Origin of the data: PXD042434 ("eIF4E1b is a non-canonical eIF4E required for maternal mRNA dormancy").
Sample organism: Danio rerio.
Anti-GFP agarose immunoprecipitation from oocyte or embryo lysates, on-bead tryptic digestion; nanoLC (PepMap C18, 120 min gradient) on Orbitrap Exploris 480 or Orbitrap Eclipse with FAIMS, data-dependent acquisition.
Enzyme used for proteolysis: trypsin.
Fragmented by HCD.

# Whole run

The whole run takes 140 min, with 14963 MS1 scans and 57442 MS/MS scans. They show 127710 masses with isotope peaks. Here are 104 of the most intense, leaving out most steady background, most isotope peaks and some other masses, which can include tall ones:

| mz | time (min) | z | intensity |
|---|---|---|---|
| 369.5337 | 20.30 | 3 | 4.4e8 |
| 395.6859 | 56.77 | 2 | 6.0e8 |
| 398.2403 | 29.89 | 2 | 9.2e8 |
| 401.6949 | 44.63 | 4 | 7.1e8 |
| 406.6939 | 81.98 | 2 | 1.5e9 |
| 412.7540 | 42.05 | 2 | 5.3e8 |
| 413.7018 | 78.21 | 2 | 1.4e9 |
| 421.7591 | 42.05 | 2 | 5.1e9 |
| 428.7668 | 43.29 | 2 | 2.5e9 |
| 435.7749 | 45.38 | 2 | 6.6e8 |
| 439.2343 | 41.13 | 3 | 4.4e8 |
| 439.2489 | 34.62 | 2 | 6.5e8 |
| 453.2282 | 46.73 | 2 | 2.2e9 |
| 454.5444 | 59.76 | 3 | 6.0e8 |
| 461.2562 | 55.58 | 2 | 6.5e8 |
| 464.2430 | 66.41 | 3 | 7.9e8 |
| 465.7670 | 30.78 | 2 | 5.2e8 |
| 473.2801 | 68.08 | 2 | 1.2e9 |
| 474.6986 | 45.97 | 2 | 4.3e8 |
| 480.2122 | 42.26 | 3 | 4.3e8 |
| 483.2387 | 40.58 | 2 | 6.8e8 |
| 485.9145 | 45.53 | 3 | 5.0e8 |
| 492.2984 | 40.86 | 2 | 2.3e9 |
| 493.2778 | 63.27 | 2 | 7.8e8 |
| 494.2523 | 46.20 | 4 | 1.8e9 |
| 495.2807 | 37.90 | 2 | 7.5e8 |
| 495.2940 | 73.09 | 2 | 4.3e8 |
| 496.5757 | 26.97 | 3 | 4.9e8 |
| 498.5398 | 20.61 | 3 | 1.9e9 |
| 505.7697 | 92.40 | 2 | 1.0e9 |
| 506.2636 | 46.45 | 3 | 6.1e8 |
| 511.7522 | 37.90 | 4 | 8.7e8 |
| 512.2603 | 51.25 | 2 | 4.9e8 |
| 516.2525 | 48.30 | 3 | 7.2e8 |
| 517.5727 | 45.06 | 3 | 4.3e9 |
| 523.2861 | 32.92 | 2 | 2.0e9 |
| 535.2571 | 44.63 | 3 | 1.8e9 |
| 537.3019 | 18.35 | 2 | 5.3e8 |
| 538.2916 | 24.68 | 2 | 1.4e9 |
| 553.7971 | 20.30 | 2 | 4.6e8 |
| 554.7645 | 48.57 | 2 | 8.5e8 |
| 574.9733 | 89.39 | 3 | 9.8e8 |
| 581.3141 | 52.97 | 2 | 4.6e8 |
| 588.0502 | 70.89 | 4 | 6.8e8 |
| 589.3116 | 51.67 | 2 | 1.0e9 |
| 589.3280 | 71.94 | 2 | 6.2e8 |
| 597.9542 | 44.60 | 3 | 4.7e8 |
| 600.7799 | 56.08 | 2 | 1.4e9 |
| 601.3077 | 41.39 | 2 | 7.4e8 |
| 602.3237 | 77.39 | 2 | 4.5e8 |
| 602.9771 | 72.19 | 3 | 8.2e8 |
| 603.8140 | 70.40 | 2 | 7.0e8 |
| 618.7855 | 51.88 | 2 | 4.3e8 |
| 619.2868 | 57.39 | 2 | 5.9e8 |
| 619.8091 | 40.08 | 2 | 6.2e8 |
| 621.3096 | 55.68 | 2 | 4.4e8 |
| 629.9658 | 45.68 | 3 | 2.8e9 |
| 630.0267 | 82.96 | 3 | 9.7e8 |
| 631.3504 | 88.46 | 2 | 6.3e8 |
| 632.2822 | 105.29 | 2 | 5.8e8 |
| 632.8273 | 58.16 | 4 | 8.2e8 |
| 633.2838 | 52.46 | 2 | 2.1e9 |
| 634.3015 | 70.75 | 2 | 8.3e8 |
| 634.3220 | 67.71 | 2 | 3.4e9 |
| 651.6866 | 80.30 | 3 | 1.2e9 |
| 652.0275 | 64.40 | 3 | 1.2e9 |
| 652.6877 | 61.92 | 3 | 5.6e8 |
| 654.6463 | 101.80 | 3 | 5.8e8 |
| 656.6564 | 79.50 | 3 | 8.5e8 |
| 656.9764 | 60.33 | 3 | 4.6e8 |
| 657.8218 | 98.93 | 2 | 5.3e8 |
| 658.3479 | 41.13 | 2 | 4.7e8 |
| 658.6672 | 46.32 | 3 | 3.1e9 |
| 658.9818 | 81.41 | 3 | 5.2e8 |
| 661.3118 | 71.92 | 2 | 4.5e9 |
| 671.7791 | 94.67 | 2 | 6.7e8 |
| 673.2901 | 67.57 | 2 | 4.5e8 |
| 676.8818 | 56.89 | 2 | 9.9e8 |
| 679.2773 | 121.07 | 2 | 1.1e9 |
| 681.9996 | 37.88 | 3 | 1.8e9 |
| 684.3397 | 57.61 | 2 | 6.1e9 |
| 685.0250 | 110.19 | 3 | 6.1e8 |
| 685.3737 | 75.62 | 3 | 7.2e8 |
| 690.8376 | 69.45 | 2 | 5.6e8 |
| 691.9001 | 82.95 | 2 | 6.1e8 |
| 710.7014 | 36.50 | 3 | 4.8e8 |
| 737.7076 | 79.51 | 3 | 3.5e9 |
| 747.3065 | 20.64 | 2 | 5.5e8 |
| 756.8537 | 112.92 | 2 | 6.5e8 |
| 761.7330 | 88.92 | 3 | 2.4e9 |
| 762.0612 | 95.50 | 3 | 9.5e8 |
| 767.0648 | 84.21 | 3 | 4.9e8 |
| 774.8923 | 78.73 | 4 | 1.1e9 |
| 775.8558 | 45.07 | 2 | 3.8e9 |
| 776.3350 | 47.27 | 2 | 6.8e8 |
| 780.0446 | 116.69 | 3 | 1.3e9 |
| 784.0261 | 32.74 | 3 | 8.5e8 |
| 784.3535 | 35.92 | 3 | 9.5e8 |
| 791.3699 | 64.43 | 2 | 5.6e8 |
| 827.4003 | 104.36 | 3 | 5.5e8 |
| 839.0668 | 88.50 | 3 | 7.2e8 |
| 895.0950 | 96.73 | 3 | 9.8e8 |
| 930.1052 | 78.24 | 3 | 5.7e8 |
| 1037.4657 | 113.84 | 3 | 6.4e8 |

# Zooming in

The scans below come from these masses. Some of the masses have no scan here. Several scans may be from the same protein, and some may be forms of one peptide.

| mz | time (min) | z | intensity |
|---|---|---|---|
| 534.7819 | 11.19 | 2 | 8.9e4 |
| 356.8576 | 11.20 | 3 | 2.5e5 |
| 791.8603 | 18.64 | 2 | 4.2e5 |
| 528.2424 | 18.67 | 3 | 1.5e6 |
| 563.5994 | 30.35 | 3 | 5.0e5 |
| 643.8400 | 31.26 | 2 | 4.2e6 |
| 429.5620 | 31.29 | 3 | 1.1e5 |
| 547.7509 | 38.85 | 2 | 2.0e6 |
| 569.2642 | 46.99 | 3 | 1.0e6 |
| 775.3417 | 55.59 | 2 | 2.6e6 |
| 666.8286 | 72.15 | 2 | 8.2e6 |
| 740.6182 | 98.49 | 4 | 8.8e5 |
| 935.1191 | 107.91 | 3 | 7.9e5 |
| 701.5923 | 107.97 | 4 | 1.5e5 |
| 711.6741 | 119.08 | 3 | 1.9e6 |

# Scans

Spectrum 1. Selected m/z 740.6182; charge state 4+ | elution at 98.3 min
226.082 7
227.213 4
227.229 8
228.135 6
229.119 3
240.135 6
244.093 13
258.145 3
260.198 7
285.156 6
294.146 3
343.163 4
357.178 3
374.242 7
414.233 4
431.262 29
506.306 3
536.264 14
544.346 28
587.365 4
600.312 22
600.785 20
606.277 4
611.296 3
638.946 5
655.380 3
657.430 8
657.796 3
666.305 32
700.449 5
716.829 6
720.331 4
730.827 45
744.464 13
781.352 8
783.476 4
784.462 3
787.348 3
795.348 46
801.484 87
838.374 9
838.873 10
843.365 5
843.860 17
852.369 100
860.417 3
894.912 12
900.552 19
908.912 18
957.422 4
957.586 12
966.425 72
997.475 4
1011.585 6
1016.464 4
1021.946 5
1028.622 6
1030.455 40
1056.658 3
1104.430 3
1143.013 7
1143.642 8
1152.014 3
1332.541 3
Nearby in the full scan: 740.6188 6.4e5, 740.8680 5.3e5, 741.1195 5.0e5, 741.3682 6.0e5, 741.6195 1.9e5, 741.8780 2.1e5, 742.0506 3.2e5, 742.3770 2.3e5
Peptide call: RITNDAREDEMEENLDQVGSIIGNLK
Estimated probability: 99%
Source protein: Synaptosomal-associated protein (snap23.1, A0A8M2B5L7)
Fragment ions:
internal EN-H2O: 226.082
internal NL: 228.135
internal LD: 229.119
internal GSI-H2O: 240.135
internal EN: 244.093
internal GSI: 258.145
y2: 260.198
internal QVG: 285.156
internal NLD: 343.163
internal ENL: 357.178
y3: 374.242
b7++: 414.233
y4: 431.262
b9++: 536.264
y5: 544.346
b5: 600.312
b10++: 600.785
b15+++: 606.277
y6: 657.430
b11-NH3++: 657.796
b11++: 666.305
b18+++: 720.331
b12++: 730.827
y7: 744.464
y8-H2O: 783.476
y8-NH3: 784.462
b13++: 795.348
y8: 801.484
b14-H2O++: 843.365
b14-NH3++: 843.860
b14++: 852.369
y9: 900.552
b15++: 908.912
b16-H2O++: 957.422
b16++: 966.425
y10-NH3: 1011.585
b17-NH3++: 1021.946
b17++: 1030.455
b20-H2O++: 1143.013
y11: 1143.642
b20++: 1152.014

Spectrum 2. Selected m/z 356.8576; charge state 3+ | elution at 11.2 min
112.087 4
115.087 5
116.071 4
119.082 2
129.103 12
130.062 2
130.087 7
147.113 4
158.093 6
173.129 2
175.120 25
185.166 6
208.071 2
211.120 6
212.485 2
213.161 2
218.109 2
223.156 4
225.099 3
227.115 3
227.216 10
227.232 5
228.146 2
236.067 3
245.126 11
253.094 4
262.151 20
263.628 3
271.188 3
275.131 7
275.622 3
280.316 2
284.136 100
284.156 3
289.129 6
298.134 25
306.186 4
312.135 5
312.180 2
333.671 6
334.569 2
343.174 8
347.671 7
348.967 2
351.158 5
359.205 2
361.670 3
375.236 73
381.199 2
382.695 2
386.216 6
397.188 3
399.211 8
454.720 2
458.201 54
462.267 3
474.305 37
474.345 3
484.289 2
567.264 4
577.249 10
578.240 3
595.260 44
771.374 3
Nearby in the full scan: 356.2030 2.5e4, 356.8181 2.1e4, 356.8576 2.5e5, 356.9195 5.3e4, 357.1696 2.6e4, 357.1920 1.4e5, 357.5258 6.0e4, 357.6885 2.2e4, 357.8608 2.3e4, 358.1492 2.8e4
Peptide call: ARDDHVISR
Estimated probability: 99%
Source protein: SEC23-interacting protein (sec23ip, Q08BR7)
Fragment ions:
imm. R-NH3: 112.087
y1-NH3: 158.093
y1: 175.120
internal VI-CO: 185.166
b2-NH3: 211.120
internal VI: 213.161
internal DH-CO: 225.099
b2: 228.146
y2-NH3: 245.126
internal DH: 253.094
y2: 262.151
b5-H2O++: 289.129
b5++: 298.134
y5++: 306.186
b3: 343.174
b6++: 347.671
y3: 375.236
b4: 458.201
y4: 474.305
a5: 567.264
b5-H2O: 577.249
b5: 595.260

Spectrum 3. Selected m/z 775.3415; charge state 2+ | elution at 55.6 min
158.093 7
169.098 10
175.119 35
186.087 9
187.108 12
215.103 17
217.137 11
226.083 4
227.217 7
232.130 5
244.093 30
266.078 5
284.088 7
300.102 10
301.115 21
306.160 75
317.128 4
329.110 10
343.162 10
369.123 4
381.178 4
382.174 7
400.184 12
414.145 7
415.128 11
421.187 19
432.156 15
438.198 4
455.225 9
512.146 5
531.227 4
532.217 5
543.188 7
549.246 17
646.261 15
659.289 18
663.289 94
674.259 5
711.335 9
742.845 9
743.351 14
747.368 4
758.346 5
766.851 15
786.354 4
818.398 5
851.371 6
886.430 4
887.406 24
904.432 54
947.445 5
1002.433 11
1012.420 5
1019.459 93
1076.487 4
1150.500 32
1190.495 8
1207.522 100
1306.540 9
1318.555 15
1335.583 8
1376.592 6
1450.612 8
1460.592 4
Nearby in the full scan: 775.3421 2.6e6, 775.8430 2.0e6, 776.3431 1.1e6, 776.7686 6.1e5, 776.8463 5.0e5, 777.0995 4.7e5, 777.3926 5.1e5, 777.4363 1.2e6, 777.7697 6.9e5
Peptide call: VDQGMDQINQDMR
Estimated probability: 99%
Source protein: Synaptosomal-associated protein (snap23.1, A0A8M2B5L7)
Fragment ions:
y1-NH3: 158.093
y1: 175.119
internal QG: 186.087
a2: 187.108
b2: 215.103
internal DQ: 244.093
internal DQG: 301.115
y2: 306.160
internal QGM: 317.128
b3: 343.162
b4-H2O: 382.174
b4: 400.184
y3: 421.187
internal DQGM: 432.156
b5: 531.227
y4-NH3: 532.217
y4: 549.246
y11-H2O++: 659.289
y5: 663.289
y7-H2O: 886.430
y7: 904.432
y8-NH3: 1002.433
y8: 1019.459
y9: 1150.500
y10-NH3: 1190.495
y10: 1207.522
y11-NH3: 1318.555
y11: 1335.583
y12: 1450.612
Probable second peptide in the scan: MLDDEEATDNELR (2+, m/z 775.84): y6 747.368, y7 818.398, y8 947.445, y9 1076.487, y11 1306.540

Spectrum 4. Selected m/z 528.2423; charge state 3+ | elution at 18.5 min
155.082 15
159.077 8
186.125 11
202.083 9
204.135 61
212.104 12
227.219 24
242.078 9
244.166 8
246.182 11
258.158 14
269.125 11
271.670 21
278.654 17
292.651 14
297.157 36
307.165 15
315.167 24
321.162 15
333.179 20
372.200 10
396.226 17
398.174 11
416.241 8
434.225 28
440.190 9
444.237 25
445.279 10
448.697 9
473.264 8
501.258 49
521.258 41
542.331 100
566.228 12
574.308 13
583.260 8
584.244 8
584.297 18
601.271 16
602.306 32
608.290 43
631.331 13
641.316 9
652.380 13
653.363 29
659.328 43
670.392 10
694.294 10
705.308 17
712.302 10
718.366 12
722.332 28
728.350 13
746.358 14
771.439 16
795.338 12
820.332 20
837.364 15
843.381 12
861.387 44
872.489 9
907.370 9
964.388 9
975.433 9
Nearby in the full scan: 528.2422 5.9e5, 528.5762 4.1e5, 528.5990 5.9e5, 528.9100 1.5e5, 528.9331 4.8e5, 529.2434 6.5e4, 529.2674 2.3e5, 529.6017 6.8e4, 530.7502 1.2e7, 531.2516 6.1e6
Peptide call: RTWGTGSDNSSTEGK
Estimated probability: 99%
Source protein: Synaptosomal-associated protein (snap23.1, A0A8M2B5L7)
Fragment ions:
internal GT: 159.077
y2-H2O: 186.125
internal NS: 202.083
y2: 204.135
b2: 258.158
b5-H2O++: 292.651
y3-H2O: 315.167
b6-H2O++: 321.162
y3: 333.179
a3: 416.241
y4: 434.225
b3: 444.237
a4: 473.264
b4: 501.258
y5: 521.258
a5: 574.308
b5-H2O: 584.297
b5: 602.306
y6: 608.290
a6: 631.331
b6-H2O: 641.316
b6: 659.328
y7-NH3: 705.308
a7: 718.366
y7: 722.332
b7-H2O: 728.350
b7: 746.358
y8-NH3: 820.332
y8: 837.364
b8-H2O: 843.381
b8: 861.387
y9-NH3: 907.370
y10-NH3: 964.388
b9: 975.433

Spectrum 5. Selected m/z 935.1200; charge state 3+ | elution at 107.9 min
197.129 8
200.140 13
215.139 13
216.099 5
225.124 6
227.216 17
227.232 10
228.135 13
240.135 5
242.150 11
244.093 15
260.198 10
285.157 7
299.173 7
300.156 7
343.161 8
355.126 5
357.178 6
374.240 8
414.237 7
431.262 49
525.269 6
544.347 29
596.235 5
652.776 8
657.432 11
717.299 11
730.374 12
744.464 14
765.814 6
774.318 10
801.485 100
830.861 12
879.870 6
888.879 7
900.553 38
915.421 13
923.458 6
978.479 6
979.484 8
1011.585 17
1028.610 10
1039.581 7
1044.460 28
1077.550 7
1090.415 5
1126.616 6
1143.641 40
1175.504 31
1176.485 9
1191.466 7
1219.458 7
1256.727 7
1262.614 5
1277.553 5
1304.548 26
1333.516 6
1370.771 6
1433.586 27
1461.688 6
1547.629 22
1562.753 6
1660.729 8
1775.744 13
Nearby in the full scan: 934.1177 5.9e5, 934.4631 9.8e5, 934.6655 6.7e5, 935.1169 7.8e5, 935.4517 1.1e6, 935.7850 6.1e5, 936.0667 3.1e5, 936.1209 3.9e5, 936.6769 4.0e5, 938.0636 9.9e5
Compared with scan 1, the neutral mass is about 156.11 Da lighter. The peaks in common include scan 1's y3, y4, y5, y6, y7, y8, y9 and y11. Shifted by that mass, divided by the ion's charge: scan 1's b12++ to 652.776 (b11++ here), b13++ to 717.299 (b12++ here), b14++ to 774.318 (b13++ here), b15++ to 830.861 (b14++ here).
Peptide call: ITNDAREDEMEENLDQVGSIIGNLK
Estimated probability: 99%
Source protein: Synaptosomal-associated protein (snap23.1, A0A8M2B5L7)
Fragment ions:
b2-H2O: 197.129
internal NL-CO: 200.140
b2: 215.139
internal TN: 216.099
internal NL: 228.135
internal EN: 244.093
y2: 260.198
internal QVG: 285.157
internal NLD: 343.161
internal ENL: 357.178
y3: 374.240
y4-NH3: 414.237
y4: 431.262
y5: 544.347
b11++: 652.776
y6: 657.432
b12++: 717.299
y7: 744.464
b13-NH3++: 765.814
b13++: 774.318
y8: 801.485
b14++: 830.861
b15-NH3++: 879.870
y9: 900.553
b8: 915.421
y10-NH3: 1011.585
y10: 1028.610
b9: 1044.460
y11-NH3: 1126.616
y11: 1143.641
b10: 1175.504
y12: 1256.727
b11: 1304.548
y13: 1370.771
b12: 1433.586
b13: 1547.629
b14: 1660.729
b15: 1775.744

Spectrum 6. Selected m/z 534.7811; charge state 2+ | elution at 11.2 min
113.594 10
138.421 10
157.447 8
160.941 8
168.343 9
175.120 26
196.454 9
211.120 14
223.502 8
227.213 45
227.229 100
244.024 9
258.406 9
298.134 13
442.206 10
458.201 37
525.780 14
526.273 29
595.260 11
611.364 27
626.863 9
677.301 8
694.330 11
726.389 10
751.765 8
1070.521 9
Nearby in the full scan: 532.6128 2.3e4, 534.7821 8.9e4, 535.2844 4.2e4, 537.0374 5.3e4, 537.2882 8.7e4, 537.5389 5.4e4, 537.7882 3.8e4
The same neutral mass as scan 2, in a different charge state and at about the same time. Recurring here: scan 2's b4, b5, b5++ and y1.
Peptide call: ARDDHVISR
Estimated probability: 99%
Source protein: SEC23-interacting protein (sec23ip, Q08BR7)
Fragment ions:
y1: 175.120
b2-NH3: 211.120
b5++: 298.134
b4: 458.201
precursor-H2O++: 525.780
precursor-NH3++: 526.273
b5: 595.260
y5: 611.364
b6-NH3: 677.301
b6: 694.330
y6: 726.389

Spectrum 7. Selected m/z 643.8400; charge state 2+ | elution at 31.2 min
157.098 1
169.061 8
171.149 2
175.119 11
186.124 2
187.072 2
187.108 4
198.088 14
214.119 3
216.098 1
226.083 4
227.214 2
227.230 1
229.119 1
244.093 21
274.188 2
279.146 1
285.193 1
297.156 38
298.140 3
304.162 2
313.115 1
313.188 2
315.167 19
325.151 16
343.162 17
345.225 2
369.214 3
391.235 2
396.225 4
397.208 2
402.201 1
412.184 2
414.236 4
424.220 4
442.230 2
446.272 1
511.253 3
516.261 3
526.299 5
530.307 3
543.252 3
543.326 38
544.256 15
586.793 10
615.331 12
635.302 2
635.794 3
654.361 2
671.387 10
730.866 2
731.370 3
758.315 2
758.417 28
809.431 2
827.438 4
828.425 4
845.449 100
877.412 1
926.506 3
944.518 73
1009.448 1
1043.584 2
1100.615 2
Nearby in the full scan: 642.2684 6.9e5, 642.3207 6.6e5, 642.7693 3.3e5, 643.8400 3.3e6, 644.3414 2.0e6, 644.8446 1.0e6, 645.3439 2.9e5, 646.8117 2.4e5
Peptide call: EGGVVSSQPTAVR
Estimated probability: 99%
Source protein: Synaptosomal-associated protein (snap23.1, A0A8M2B5L7)
Fragment ions:
internal GV: 157.098
b2-H2O: 169.061
y1: 175.119
b2: 187.072
internal VS: 187.108
internal GGV: 214.119
a3: 216.098
b3-H2O: 226.083
b3: 244.093
y2: 274.188
internal GGVV: 313.188
a4: 315.167
b4-H2O: 325.151
b4: 343.162
y3: 345.225
internal PTAV: 369.214
internal VSSQ: 402.201
a5: 414.236
b5-H2O: 424.220
b5: 442.230
y4: 446.272
b6-H2O: 511.253
y5-NH3: 526.299
y5: 543.326
y6-NH3: 654.361
y6: 671.387
y7: 758.417
y8-H2O: 827.438
y8-NH3: 828.425
y8: 845.449
y9-H2O: 926.506
y9: 944.518
y10: 1043.584
y11: 1100.615

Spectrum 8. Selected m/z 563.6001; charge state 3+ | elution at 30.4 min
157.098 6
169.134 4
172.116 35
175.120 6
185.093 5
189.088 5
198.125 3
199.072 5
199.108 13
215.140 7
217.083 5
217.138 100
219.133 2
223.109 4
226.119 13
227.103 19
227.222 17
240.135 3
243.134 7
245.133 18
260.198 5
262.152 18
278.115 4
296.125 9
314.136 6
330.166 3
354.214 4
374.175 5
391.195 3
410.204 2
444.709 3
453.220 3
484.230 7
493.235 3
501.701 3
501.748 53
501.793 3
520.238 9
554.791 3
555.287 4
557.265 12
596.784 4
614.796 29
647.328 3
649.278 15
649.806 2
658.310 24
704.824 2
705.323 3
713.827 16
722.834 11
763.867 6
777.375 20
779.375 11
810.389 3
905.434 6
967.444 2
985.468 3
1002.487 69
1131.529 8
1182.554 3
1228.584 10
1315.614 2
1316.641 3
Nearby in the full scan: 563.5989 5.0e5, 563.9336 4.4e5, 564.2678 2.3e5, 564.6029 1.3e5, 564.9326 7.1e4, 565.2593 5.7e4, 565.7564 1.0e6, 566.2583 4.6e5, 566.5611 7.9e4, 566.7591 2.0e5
Peptide call: MLESPEPQKEEESR
Estimated probability: 99%
Source protein: SEC23-interacting protein (sec23ip, Q08BR7)
Fragment ions:
internal SP-CO: 157.098
y1: 175.120
internal SP: 185.093
internal ES-CO: 189.088
internal PQ-CO: 198.125
internal ES-H2O: 199.072
internal PE-CO: 199.108
internal LE-CO: 215.140
internal ES: 217.083
a2: 217.138
internal PQ: 226.119
internal PE: 227.103
internal LE: 243.134
b2: 245.133
y2: 262.152
internal ESP-H2O: 296.125
internal ESP: 314.136
internal LES: 330.166
internal PQK: 354.214
b3: 374.175
y3: 391.195
y7-NH3++: 444.709
y7++: 453.220
y8-NH3++: 493.235
y8++: 501.748
y4: 520.238
y9-H2O++: 557.265
y10++: 614.796
y5: 649.278
b11++: 649.806
y11++: 658.310
b12-H2O++: 705.323
y12-H2O++: 713.827
y12++: 722.834
y6: 777.375
y13++: 779.375
y7: 905.434
y8-NH3: 985.468
y8: 1002.487
y9: 1131.529
y10: 1228.584
y11: 1315.614

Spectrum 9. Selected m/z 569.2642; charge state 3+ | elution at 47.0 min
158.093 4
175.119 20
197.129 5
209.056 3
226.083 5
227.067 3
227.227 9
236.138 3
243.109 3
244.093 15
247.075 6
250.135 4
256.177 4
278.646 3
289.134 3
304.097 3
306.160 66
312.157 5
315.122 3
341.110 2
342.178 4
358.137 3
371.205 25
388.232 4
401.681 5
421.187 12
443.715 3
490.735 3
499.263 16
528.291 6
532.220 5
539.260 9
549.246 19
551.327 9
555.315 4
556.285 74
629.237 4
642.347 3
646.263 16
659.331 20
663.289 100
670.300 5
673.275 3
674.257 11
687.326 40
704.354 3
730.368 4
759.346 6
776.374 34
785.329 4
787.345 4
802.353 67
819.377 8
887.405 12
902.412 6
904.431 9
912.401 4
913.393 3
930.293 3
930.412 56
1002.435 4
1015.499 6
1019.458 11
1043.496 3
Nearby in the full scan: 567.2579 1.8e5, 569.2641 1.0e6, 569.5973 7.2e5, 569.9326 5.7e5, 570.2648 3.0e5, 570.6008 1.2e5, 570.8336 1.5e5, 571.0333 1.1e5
Relative to scan 3, this peptide measures about 156.10 Da heavier. The peaks in common include that scan's y1, y2, y3, y4, y5, y7 and y8. Moved by the same mass: that scan's b2 to 371.205 (b3 here), b3 to 499.263 (b4 here), b4 to 556.285 (b5 here), b5 to 687.326 (b6 here).
Peptide call: RVDQGMDQINQDMR
Estimated probability: 99%
Source protein: Synaptosomal-associated protein (snap23.1, A0A8M2B5L7)
Fragment ions:
y1-NH3: 158.093
y1: 175.119
internal NQ: 243.109
internal DQ: 244.093
internal MD: 247.075
b4++: 250.135
b2: 256.177
b5++: 278.646
y2-NH3: 289.134
internal GMD: 304.097
y2: 306.160
internal NQD: 358.137
b3: 371.205
b7++: 401.681
y3: 421.187
y7-H2O++: 443.715
b4: 499.263
a5: 528.291
y4-NH3: 532.220
b5-NH3: 539.260
y4: 549.246
b5: 556.285
y5-NH3: 646.263
a6: 659.331
y5: 663.289
b6-NH3: 670.300
b6: 687.326
y6-NH3: 759.346
y6: 776.374
b7-NH3: 785.329
b7: 802.353
y7-NH3: 887.405
a8: 902.412
y7: 904.431
b8-H2O: 912.401
b8-NH3: 913.393
b8: 930.412
y8-NH3: 1002.435
a9: 1015.499
y8: 1019.458
b9: 1043.496

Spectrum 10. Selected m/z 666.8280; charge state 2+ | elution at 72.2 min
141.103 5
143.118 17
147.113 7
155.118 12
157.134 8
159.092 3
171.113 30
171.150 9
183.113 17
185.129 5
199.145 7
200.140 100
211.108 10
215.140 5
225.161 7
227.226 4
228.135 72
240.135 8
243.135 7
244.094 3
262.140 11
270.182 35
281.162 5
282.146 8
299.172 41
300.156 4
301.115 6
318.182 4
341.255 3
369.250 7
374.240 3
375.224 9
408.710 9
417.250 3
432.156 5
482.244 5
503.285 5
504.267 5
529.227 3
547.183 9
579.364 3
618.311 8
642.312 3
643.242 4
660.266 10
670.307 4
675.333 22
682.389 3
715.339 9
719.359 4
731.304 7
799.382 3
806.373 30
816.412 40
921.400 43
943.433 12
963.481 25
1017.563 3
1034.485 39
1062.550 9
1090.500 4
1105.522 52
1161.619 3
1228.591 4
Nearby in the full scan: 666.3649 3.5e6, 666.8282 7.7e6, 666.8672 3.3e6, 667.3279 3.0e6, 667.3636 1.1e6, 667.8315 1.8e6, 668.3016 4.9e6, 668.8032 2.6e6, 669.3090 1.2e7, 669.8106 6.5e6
Peptide call: NLALDMGNEIDK
Estimated probability: 99%
Source protein: Synaptosomal-associated protein (snap23.1, A0A8M2B5L7)
Fragment ions:
y1: 147.113
internal LA-CO: 157.134
internal LA: 185.129
a2: 200.140
b2-NH3: 211.108
internal EI-CO: 215.140
b2: 228.135
internal EI: 243.135
internal NE: 244.094
y2: 262.140
b3-H2O: 281.162
b3-NH3: 282.146
b3: 299.172
internal ALD: 300.156
internal GNE: 301.115
y3: 375.224
internal MGNE: 432.156
y4: 504.267
y5: 618.311
y6: 675.333
y7: 806.373
y8: 921.400
y9: 1034.485
y10: 1105.522
Probable second peptide in the scan: AVVVFPTDENLK (2+, m/z 666.36): b2 171.113, b3 270.182, b4 369.250, y3 374.240, y4 503.285, y6 719.359, y7 816.412, y8 963.481, y9 1062.550, y10 1161.619

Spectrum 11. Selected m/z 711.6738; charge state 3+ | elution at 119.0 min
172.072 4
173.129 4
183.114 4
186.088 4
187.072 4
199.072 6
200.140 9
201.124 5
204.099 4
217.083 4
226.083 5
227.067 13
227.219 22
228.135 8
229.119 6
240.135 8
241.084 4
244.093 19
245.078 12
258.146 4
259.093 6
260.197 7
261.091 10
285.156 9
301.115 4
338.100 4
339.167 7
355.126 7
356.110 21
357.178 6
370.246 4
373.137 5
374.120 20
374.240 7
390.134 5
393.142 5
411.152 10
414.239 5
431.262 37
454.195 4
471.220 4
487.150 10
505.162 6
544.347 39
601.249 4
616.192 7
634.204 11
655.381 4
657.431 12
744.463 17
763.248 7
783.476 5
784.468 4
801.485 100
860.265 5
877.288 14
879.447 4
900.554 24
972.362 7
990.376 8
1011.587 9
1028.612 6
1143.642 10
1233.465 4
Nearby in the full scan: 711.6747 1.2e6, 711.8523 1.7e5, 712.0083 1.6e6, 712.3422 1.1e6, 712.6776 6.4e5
Compared with scan 5, the neutral mass is about 670.34 Da lighter. Shared peaks include that scan's y4, y5, y6, y7, y8, y9, y10 and y11. Shifted by that mass: that scan's b8 to 245.078 (b2 here), b9 to 374.120 (b3 here), b10 to 505.162 (b4 here), b11 to 634.204 (b5 here), b12 to 763.248 (b6 here).
Peptide call: EDEMEENLDQVGSIIGNLK
Estimated probability: 99%
Source protein: Synaptosomal-associated protein (snap23.1, A0A8M2B5L7)
Fragment ions:
internal GN: 172.072
internal SI-CO: 173.129
internal SI-H2O: 183.114
internal NL-CO: 200.140
internal SI: 201.124
a2: 217.083
internal EN-H2O: 226.083
b2-H2O: 227.067
internal NL: 228.135
internal LD: 229.119
internal GSI-H2O: 240.135
internal EE-H2O: 241.084
internal EN: 244.093
b2: 245.078
internal GSI: 258.146
internal EE: 259.093
y2: 260.197
internal EM: 261.091
internal QVG: 285.156
internal ENL-H2O: 339.167
internal EEN-H2O: 355.126
b3-H2O: 356.110
internal ENL: 357.178
internal EEN: 373.137
b3: 374.120
y3: 374.240
internal EME: 390.134
y4-NH3: 414.239
y4: 431.262
internal NLDQ: 471.220
b4-H2O: 487.150
b4: 505.162
y5: 544.347
b5-H2O: 616.192
b5: 634.204
y6: 657.431
y7: 744.463
b6: 763.248
y8-H2O: 783.476
y8: 801.485
b7-NH3: 860.265
b7: 877.288
y9: 900.554
b8-H2O: 972.362
b8: 990.376
y10-NH3: 1011.587
y10: 1028.612
y11: 1143.642
b10: 1233.465

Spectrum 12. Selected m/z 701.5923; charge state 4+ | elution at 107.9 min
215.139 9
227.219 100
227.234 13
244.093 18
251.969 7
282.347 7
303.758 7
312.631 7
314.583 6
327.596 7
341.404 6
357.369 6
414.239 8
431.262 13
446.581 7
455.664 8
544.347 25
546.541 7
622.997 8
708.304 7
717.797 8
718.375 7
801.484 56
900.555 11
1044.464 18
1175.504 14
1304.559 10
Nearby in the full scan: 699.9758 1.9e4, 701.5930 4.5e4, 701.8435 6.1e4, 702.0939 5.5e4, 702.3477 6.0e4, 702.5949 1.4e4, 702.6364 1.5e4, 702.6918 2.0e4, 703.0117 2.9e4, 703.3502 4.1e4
Same neutral mass as scan 5, at another charge and at about the same time. The peaks in common include scan 5's b2, b9, b10, b11, y4, y5, y8 and y9.
Peptide call: ITNDAREDEMEENLDQVGSIIGNLK
Estimated probability: 90%
Source protein: Synaptosomal-associated protein (snap23.1, A0A8M2B5L7)
Fragment ions:
b2: 215.139
internal EN: 244.093
y4-NH3: 414.239
y4: 431.262
y5: 544.347
y8: 801.484
y9: 900.555
b9: 1044.464
b10: 1175.504
b11: 1304.559

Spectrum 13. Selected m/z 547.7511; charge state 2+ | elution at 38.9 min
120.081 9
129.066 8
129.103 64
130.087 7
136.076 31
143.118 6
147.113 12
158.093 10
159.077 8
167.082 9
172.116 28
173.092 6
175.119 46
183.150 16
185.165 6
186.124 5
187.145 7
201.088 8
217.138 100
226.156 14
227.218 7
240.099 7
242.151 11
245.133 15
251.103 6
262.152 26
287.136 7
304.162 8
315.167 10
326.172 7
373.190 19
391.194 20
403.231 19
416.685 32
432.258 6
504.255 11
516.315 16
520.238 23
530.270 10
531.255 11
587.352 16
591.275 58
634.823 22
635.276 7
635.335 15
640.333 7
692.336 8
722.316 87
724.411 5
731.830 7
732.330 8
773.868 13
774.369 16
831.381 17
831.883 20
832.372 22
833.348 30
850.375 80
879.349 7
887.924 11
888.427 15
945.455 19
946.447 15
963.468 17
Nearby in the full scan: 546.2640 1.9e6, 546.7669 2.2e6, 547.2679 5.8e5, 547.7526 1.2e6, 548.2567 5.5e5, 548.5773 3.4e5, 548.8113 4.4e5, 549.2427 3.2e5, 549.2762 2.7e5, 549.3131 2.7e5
Peptide call: MLQMAEESR
Estimated probability: 99%
Source protein: Synaptosomal-associated protein (snap23.1, A0A8M2B5L7)
Fragment ions:
y1-NH3: 158.093
internal AE-CO: 173.092
y1: 175.119
internal AE: 201.088
a2: 217.138
internal LQ: 242.151
b2: 245.133
y2: 262.152
y5-H2O++: 287.136
b3: 373.190
y3: 391.194
y7-H2O++: 416.685
y4: 520.238
y5: 591.275
y6: 722.316
y7-H2O: 832.372
b7: 833.348
y7: 850.375
y8-H2O: 945.455
y8: 963.468
Probable second peptide in the scan: KGEPLDYDGDRSEHAIVER (4+, m/z 547.27): b2 186.124, y2 304.162, b3 315.167, y3 403.231, y4 516.315, y5 587.352, b6 640.333, y6 724.411

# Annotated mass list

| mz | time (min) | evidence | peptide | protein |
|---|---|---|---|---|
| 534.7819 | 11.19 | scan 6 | ARDDHVISR | sec23ip |
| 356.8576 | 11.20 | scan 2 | ARDDHVISR | sec23ip |
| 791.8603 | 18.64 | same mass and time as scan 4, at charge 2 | RTWGTGSDNSSTEGK | snap23.1 |
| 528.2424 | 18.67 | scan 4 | RTWGTGSDNSSTEGK | snap23.1 |
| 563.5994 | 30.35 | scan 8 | MLESPEPQKEEESR | sec23ip |
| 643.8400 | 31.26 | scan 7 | EGGVVSSQPTAVR | snap23.1 |
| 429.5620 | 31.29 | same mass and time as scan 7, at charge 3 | EGGVVSSQPTAVR | snap23.1 |
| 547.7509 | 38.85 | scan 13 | MLQMAEESR | snap23.1 |
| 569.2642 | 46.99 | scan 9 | RVDQGMDQINQDMR | snap23.1 |
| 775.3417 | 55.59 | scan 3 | VDQGMDQINQDMR | snap23.1 |
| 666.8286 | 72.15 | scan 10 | NLALDMGNEIDK | snap23.1 |
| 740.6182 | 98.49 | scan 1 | RITNDAREDEMEENLDQVGSIIGNLK | snap23.1 |
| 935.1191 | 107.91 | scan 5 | ITNDAREDEMEENLDQVGSIIGNLK | snap23.1 |
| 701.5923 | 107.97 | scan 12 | ITNDAREDEMEENLDQVGSIIGNLK | snap23.1 |
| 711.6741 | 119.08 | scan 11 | EDEMEENLDQVGSIIGNLK | snap23.1 |

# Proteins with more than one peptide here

- Scans 1, 3, 4, 5, 7, 9, 10, 11, 12 and 13: 9 peptides of Synaptosomal-associated protein (snap23.1, A0A8M2B5L7). These scans cover residues 50-58, 77-90, 124-151 and 170-207 of its 237 residues.
- Scans 2, 6 and 8: 2 peptides of SEC23-interacting protein (sec23ip, Q08BR7). These scans cover residues 467-475 and 900-913 of its 977 residues.